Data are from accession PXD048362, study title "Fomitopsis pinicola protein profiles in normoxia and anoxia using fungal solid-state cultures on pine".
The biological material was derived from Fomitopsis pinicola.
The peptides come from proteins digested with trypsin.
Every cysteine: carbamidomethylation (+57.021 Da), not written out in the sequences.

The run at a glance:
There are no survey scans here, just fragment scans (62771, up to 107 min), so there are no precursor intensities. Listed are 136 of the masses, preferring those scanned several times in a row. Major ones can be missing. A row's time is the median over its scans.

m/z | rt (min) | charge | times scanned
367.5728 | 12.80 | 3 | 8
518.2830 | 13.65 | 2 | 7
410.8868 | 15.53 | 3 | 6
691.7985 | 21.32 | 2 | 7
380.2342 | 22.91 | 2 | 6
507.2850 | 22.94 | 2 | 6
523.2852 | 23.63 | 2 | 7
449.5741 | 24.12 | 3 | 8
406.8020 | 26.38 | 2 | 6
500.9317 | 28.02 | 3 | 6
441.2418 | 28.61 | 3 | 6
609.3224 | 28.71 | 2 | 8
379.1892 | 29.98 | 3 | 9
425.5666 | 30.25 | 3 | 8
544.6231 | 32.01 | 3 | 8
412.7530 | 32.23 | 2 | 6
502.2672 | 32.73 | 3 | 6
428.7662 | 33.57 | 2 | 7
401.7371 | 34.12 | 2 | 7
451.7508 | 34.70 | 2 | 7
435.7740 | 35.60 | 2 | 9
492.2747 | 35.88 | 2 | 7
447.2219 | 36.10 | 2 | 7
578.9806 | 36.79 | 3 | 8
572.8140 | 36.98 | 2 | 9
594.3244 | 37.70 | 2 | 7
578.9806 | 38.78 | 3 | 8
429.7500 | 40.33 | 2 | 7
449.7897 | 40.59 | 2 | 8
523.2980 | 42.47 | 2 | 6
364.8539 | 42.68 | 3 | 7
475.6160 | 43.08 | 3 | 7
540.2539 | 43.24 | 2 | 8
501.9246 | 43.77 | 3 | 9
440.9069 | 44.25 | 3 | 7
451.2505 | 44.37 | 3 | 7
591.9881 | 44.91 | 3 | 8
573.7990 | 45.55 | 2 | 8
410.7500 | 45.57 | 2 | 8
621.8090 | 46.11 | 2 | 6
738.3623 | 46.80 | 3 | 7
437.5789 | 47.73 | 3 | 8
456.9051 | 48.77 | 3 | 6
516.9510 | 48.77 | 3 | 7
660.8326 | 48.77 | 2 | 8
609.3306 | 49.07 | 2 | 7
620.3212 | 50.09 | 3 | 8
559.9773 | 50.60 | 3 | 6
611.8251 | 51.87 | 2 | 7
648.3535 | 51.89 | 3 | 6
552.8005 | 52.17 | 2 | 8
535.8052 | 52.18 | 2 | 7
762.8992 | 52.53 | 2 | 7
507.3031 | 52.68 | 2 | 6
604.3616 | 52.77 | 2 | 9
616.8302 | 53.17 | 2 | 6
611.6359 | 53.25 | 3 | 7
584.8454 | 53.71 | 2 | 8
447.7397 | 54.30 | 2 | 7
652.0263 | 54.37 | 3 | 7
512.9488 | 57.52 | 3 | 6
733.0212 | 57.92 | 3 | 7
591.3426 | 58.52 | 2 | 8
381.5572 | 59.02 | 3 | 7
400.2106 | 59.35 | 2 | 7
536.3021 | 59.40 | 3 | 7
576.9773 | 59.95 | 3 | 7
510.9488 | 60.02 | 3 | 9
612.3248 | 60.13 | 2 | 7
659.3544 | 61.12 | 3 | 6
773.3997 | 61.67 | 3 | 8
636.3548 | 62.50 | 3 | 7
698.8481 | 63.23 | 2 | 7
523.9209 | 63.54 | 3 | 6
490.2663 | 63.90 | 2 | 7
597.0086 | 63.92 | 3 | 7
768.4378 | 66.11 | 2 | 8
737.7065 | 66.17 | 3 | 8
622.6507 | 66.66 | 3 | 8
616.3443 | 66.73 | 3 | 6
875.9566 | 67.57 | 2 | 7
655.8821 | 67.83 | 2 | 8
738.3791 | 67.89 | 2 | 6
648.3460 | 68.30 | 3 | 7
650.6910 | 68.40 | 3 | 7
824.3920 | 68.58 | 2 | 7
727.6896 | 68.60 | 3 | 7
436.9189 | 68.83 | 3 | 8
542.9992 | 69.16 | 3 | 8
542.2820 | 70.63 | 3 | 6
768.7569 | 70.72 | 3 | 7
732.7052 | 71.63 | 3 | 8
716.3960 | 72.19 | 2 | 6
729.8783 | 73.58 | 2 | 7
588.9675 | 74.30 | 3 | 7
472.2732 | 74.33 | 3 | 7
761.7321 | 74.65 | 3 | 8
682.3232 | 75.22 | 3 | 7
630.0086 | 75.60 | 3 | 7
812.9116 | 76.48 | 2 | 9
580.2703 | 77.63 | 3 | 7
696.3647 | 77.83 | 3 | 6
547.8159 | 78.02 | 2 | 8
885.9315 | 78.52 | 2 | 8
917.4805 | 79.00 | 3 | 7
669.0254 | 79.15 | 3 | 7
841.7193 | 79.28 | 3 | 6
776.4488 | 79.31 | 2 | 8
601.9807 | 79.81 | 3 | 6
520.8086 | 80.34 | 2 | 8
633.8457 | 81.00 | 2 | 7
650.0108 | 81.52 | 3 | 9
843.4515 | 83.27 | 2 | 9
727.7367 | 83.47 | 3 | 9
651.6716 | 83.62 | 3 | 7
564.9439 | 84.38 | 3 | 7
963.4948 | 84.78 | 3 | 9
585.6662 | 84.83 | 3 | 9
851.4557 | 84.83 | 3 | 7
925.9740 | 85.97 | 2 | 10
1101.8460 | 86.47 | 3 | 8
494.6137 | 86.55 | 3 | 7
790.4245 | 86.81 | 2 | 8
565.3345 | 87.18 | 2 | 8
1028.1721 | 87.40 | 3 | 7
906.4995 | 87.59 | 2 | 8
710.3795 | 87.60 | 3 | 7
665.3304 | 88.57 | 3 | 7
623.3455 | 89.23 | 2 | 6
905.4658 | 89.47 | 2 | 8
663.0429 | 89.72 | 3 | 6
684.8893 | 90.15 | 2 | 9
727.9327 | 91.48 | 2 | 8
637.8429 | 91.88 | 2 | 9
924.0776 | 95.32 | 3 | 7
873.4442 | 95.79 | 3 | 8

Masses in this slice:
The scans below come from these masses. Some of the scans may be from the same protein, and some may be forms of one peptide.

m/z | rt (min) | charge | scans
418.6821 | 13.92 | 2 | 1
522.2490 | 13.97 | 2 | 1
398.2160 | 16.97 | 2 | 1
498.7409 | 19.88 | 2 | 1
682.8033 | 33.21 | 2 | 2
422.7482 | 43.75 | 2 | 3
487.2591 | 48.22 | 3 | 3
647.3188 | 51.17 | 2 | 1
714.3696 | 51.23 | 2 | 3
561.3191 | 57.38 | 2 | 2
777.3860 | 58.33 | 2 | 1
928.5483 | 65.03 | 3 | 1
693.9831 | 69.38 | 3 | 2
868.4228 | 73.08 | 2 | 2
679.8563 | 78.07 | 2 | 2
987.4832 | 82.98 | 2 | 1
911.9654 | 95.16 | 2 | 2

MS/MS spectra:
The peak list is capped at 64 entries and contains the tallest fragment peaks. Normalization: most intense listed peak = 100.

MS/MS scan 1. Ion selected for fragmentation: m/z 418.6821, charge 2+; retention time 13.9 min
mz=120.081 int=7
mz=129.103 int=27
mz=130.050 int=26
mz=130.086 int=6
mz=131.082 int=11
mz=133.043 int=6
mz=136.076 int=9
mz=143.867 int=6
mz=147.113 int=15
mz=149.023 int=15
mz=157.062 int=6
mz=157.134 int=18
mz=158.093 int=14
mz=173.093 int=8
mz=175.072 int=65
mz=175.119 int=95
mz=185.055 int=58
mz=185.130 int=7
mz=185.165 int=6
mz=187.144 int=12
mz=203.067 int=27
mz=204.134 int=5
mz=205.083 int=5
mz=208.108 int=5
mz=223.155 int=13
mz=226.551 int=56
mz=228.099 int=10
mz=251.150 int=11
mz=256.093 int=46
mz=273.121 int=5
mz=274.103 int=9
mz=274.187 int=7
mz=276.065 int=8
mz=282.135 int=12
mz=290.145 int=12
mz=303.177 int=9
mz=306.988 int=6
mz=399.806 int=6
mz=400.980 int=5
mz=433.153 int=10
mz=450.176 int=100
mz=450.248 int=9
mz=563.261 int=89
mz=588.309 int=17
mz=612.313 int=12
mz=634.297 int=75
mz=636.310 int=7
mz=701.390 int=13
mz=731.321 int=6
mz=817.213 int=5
Peak labels:
175.119	y1
290.145	y2
450.176	y3
563.261	y4
282.135	y4^2
634.297	y5
203.067	b2
274.103	b3
158.093	y1-NH3
273.121	y2-NH3
433.153	y3-NH3
185.055	b2-H2O
256.093	b3-H2O
175.072	a2
157.134	internal-AL-CO
185.130	internal-AL
276.065	internal-CD
133.043	C(cam) immonium
Matches:
1. DSALCDR	probable

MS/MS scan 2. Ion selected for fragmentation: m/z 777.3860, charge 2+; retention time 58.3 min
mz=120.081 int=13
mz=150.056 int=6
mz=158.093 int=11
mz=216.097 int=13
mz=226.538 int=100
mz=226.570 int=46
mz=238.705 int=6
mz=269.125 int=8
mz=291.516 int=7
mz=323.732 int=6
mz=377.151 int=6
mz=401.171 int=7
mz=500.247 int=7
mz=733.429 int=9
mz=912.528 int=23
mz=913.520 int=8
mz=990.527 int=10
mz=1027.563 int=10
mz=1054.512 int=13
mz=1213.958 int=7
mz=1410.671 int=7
Peak labels:
1054.512	y9
401.171	b4
500.247	b5
733.429	y7-CH4SO
990.527	y9-CH4SO
269.125	b3-H2O
158.093	a2
120.081	F immonium
Matches:
1. NATNVEQAFLTM(+15.99)AK	uncertain

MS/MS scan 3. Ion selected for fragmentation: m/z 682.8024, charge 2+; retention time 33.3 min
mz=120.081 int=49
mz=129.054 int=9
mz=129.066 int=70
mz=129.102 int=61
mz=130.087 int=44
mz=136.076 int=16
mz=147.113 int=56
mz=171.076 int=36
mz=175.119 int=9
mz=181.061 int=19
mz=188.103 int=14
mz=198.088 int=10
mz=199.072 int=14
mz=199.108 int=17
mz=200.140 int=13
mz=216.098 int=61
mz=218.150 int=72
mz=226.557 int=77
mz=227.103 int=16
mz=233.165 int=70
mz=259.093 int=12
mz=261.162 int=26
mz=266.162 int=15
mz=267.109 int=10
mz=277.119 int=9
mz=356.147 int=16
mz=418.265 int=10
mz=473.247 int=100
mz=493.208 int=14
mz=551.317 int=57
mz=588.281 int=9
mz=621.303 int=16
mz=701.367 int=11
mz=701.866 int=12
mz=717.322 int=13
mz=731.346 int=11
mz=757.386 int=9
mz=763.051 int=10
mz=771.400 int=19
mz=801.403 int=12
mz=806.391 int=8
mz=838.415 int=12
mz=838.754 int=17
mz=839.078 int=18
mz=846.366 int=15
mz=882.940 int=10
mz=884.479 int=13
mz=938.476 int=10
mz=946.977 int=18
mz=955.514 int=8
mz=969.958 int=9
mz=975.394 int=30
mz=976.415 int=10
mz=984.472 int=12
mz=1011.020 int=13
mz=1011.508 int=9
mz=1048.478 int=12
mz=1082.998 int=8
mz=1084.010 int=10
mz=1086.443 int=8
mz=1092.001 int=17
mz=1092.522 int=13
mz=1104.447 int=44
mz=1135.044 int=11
Peak labels:
175.119	y1
473.247	y4
588.281	y5
717.322	y6
846.366	y7
975.394	y8
1104.447	y9
261.162	b2
1086.443	y9-H2O
233.165	a2
120.081	F immonium
Matches:
1. LFEEEEDPSNR	secure

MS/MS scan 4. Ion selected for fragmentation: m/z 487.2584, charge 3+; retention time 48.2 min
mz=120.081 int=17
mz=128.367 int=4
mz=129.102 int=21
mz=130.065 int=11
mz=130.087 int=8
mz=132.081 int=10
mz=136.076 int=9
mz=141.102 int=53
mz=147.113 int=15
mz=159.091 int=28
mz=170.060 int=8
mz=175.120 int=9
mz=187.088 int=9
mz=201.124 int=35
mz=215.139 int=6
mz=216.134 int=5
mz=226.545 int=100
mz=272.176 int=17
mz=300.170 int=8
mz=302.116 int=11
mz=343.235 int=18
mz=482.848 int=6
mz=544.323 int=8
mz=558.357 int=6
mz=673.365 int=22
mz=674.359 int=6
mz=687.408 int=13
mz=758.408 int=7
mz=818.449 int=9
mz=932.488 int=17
Peak labels:
147.113	y1
343.235	y3
558.357	y5
687.408	y6
818.449	y7
932.488	y8
300.170	b2
129.102	y1-H2O
130.087	y1-NH3
272.176	a2
159.091	W immonium
Matches:
1. IWDINMESKPVK	secure

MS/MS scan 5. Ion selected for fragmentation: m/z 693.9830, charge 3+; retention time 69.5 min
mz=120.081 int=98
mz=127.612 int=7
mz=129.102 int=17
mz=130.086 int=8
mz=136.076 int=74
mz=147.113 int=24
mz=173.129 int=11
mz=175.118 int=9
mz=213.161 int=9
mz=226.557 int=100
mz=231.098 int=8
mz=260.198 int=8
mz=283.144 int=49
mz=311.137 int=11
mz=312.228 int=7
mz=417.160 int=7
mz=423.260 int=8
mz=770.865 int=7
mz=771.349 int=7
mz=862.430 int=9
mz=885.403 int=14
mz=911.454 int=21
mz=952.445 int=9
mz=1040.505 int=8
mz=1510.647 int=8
Peak labels:
147.113	y1
260.198	y2
423.260	y3
911.454	y7
1040.505	y8
885.403	y14^2
311.137	b2
129.102	y1-H2O
130.086	y1-NH3
283.144	a2
231.098	internal-TE
120.081	F immonium
136.076	Y immonium
Matches:
1. FYTEFQSHEPEFDYLK	probable

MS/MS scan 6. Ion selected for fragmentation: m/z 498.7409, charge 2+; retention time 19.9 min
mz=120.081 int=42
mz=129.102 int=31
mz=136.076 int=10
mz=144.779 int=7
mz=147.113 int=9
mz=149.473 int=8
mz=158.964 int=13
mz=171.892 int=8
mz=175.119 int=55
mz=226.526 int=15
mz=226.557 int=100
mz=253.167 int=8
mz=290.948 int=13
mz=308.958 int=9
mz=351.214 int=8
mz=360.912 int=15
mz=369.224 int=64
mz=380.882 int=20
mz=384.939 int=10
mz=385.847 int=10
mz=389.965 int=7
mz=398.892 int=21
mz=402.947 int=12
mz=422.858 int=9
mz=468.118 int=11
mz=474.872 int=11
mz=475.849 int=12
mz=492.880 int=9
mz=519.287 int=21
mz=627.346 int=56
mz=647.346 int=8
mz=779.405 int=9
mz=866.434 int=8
Peak labels: nothing assigned
Matches: unidentified

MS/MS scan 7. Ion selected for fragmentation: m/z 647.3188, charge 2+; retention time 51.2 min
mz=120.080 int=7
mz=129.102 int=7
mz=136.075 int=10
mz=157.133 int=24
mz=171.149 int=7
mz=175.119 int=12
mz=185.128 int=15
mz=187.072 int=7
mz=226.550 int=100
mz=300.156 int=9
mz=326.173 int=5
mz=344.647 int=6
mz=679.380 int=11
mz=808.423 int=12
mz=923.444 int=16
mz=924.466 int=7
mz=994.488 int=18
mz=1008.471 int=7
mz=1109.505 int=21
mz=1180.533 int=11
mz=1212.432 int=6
Peak labels:
175.119	y1
679.380	y5
808.423	y6
923.444	y7
994.488	y8
1109.505	y9
1180.533	y10
185.128	b2
300.156	b3
157.133	a2
187.072	internal-AD
136.075	Y immonium
Matches:
1. LADADEYELVR	secure

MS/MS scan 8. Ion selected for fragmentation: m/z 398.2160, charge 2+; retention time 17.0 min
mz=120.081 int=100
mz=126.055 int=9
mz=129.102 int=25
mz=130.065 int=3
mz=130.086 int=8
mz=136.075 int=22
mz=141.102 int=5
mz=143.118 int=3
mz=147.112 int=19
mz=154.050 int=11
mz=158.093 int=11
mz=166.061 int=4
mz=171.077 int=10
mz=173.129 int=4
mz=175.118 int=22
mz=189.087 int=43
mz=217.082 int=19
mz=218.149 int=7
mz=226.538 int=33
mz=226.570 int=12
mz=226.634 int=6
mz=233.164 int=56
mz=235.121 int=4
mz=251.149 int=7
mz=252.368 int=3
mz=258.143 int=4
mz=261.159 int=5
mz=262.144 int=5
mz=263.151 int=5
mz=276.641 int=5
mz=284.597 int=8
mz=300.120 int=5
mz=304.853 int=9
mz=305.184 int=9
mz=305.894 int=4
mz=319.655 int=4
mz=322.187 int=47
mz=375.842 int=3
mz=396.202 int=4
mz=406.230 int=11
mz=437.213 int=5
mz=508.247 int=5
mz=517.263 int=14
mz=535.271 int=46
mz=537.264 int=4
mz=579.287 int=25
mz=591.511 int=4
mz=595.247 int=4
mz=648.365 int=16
Peak labels:
147.112	y1
218.149	y2
305.184	y3
406.230	y4
535.271	y5
261.159	b2
129.102	y1-H2O
130.086	y1-NH3
517.263	y5-H2O
233.164	a2
171.077	internal-TS-H2O
189.087	internal-TS
120.081	F immonium
Matches:
1. FLETSAK	probable
2. FIETSAK	outside chance

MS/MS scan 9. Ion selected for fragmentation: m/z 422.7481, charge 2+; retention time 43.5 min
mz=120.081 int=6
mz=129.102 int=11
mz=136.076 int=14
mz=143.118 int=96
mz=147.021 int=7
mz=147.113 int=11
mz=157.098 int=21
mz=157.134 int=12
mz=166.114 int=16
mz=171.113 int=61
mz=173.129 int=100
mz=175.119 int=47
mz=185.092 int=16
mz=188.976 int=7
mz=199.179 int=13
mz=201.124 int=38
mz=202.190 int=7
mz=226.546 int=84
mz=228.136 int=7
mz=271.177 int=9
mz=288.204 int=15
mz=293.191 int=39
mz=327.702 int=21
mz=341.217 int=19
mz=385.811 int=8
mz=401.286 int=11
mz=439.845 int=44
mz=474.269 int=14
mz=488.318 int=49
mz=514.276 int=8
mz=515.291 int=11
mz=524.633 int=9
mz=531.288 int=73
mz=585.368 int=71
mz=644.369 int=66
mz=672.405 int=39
Peak labels:
175.119	y1
288.204	y2
474.269	y4
531.288	y5
644.369	y6
201.124	b2
271.177	y2-NH3
173.129	a2
Matches:
1. SLIGEGLR	uncertain
2. SLLGGIER	outside chance
3. SLLQDIR	outside chance

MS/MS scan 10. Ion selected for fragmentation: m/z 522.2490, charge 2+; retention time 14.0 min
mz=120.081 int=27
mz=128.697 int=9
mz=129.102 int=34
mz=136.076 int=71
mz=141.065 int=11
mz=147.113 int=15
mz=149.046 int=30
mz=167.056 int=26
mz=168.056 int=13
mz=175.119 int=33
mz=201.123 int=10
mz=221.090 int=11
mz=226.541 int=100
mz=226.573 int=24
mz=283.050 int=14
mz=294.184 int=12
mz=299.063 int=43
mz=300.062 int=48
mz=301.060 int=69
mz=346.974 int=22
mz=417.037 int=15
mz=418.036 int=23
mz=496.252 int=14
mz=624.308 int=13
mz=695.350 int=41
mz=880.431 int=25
Peak labels:
175.119	y1
496.252	y4
624.308	y5
695.350	y6
880.431	y8
221.090	b2
136.076	Y immonium
Matches:
1. YGQAQSAYR	secure

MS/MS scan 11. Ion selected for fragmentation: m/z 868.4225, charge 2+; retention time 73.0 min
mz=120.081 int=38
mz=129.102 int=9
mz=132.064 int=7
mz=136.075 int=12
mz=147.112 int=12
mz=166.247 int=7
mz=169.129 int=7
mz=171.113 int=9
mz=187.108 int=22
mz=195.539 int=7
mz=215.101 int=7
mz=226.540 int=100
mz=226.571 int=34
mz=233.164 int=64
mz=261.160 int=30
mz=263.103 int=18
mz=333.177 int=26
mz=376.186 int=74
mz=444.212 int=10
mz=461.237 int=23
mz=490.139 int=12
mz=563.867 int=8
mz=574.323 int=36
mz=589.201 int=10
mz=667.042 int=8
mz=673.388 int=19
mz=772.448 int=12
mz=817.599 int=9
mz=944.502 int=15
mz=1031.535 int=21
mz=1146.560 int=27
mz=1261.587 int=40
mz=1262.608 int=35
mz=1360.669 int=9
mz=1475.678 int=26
Peak labels:
147.112	y1
333.177	y3
461.237	y4
574.323	y5
673.388	y6
772.448	y7
1146.560	y11
1261.587	y12
1360.669	y13
1475.678	y14
261.160	b2
376.186	b3
129.102	y1-H2O
444.212	y4-NH3
233.164	a2
187.108	internal-DV-CO
215.101	internal-DV
263.103	internal-FD
120.081	F immonium
Matches:
1. IFDVDGSDDVVLQADK	secure

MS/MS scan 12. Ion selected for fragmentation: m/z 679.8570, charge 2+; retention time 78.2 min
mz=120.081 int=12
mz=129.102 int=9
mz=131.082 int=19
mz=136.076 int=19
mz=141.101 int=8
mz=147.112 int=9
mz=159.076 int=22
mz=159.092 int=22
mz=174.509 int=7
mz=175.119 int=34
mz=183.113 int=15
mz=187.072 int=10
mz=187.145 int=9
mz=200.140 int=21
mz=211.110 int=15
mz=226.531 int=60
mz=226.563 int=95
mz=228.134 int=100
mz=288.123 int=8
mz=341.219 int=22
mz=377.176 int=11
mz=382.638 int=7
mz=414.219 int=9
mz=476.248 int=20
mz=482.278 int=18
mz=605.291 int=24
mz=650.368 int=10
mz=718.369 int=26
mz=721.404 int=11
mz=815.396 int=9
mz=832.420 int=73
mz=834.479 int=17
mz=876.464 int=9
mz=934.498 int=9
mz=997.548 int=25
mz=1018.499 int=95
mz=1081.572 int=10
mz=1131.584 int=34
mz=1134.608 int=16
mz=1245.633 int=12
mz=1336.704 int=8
Peak labels:
175.119	y1
377.176	y3
476.248	y4
605.291	y5
718.369	y6
832.420	y7
1018.499	y8
1131.584	y9
1245.633	y10
228.134	b2
341.219	b3
815.396	y7-NH3
211.110	b2-NH3
200.140	a2
159.092	W immonium
Matches:
1. INLWNLEVSDR	secure
Another precursor seems to contribute: TGEAETITTHYLAALGAYR (3+), giving b2 159.076, y6 650.368, y7 721.404, y9 997.548, y10 1134.608, y12 1336.704

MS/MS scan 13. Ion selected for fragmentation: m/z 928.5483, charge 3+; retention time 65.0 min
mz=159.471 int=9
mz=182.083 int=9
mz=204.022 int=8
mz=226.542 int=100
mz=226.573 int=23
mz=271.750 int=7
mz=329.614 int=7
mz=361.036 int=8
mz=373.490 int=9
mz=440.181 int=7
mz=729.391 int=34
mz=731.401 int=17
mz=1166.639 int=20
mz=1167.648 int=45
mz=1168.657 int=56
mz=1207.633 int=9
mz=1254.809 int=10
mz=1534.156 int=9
Peak labels: nothing assigned
Matches: not identified

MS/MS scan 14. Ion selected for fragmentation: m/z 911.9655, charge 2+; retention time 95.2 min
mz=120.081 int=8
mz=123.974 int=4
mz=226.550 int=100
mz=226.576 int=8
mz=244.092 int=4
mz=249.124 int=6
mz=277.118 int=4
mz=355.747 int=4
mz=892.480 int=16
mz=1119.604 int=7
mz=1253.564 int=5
Peak labels:
892.480	y8
1119.604	y10
277.118	b2
249.124	a2
120.081	F immonium
Matches:
1. EFADQLNIPFLETSAK	uncertain

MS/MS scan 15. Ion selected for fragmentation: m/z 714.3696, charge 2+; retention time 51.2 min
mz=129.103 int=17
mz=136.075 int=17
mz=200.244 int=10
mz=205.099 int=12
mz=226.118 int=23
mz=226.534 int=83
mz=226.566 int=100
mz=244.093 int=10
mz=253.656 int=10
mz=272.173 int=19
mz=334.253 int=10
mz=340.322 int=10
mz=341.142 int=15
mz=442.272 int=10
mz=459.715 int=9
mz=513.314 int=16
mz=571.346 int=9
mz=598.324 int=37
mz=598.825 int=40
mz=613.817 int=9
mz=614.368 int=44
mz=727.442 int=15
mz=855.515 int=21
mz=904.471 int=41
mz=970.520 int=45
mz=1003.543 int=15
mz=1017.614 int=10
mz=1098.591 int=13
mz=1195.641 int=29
Peak labels:
272.173	y2
442.272	y4
513.314	y5
614.368	y6
727.442	y7
855.515	y8
970.520	y9
1098.591	y10
1195.641	y11
598.324	y11^2
205.099	a2
598.825	y11^2 iso1
Matches:
1. MTPQDQITAAVPR	secure

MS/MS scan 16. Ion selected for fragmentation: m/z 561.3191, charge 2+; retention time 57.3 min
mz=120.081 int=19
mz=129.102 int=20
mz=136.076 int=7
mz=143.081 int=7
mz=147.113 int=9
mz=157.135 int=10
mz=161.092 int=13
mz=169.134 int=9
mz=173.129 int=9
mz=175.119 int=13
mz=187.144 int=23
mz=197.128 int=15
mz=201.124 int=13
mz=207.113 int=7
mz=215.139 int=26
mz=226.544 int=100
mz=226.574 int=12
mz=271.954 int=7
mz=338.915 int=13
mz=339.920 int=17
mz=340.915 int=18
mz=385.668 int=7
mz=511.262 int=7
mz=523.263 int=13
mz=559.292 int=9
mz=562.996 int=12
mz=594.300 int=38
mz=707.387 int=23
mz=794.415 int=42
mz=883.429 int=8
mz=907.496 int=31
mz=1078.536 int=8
Peak labels:
175.119	y1
523.263	y4
594.300	y5
707.387	y6
794.415	y7
907.496	y8
215.139	b2
197.128	b2-H2O
187.144	a2
143.081	internal-AA
173.129	internal-LS-CO
201.124	internal-LS
136.076	Y immonium
Matches:
1. LTLSIAAYNR	secure

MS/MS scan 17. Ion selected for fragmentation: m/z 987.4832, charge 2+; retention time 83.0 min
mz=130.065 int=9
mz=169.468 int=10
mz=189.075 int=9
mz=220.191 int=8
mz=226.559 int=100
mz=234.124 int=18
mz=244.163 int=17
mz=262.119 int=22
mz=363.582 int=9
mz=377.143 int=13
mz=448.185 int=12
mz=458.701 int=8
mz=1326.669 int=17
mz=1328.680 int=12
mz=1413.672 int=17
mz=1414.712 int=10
Peak labels:
244.163	y2
1326.669	y12
262.119	b2
377.143	b3
448.185	b4
234.124	a2
Matches:
1. NFDALSPWEQVGEGTVPK	probable

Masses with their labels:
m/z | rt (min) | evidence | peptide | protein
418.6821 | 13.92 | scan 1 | DSALCDR | Protein phosphatase PP2A regulatory subunit B (A0A165SH70)
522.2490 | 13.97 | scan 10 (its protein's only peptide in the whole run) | YGQAQSAYR | t-SNARE (A0A165PGU1) (rests on one peptide)
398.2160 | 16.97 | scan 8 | FLETSAK | GTP-binding protein ypt1 (A0A165Q577)
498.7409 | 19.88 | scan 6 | no label | -
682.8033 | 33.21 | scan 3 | LFEEEEDPSNR | Protein phosphatase PP2A regulatory subunit B (A0A165SH70)
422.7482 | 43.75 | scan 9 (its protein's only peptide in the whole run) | SLIGEGLR (uncertain) | Uncharacterized protein (A0A165TTY7), if the peptide is right (rests on one peptide)
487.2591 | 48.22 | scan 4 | IWDINMESKPVK | Protein phosphatase PP2A regulatory subunit B (A0A165SH70)
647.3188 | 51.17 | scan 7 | LADADEYELVR | Vacuolar protein sorting-associated protein 45 (S8FF99)
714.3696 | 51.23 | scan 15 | MTPQDQITAAVPR | Protein phosphatase PP2A regulatory subunit B (A0A165SH70)
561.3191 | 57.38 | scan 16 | LTLSIAAYNR | Cytochrome P450 (S8EC42)
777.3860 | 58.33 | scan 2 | NATNVEQAFLTM(+15.99)AK (uncertain) | GTP-binding protein ypt1 (A0A165Q577), if the peptide is right
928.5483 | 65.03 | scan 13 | no label | -
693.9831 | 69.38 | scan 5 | FYTEFQSHEPEFDYLK | Protein phosphatase PP2A regulatory subunit B (A0A165SH70)
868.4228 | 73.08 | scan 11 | IFDVDGSDDVVLQADK | Protein phosphatase PP2A regulatory subunit B (A0A165SH70)
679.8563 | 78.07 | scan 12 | INLWNLEVSDR | Protein phosphatase PP2A regulatory subunit B (A0A165SH70)
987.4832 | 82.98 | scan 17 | NFDALSPWEQVGEGTVPK | NADHdehydrogenase (S8FLC7)
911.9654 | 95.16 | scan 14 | EFADQLNIPFLETSAK (uncertain) | GTP-binding protein ypt1 (A0A165Q577), if the peptide is right

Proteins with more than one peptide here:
- Scans 1, 3, 4, 5, 11, 12 and 15: 7 peptides of Protein phosphatase PP2A regulatory subunit B (DAEQUDRAFT_763469, A0A165SH70, Daedalea quercina). These scans cover residues 69-84, 154-166, 197-207, 255-261, 265-275, 307-318 and 365-380 of its 449 residues.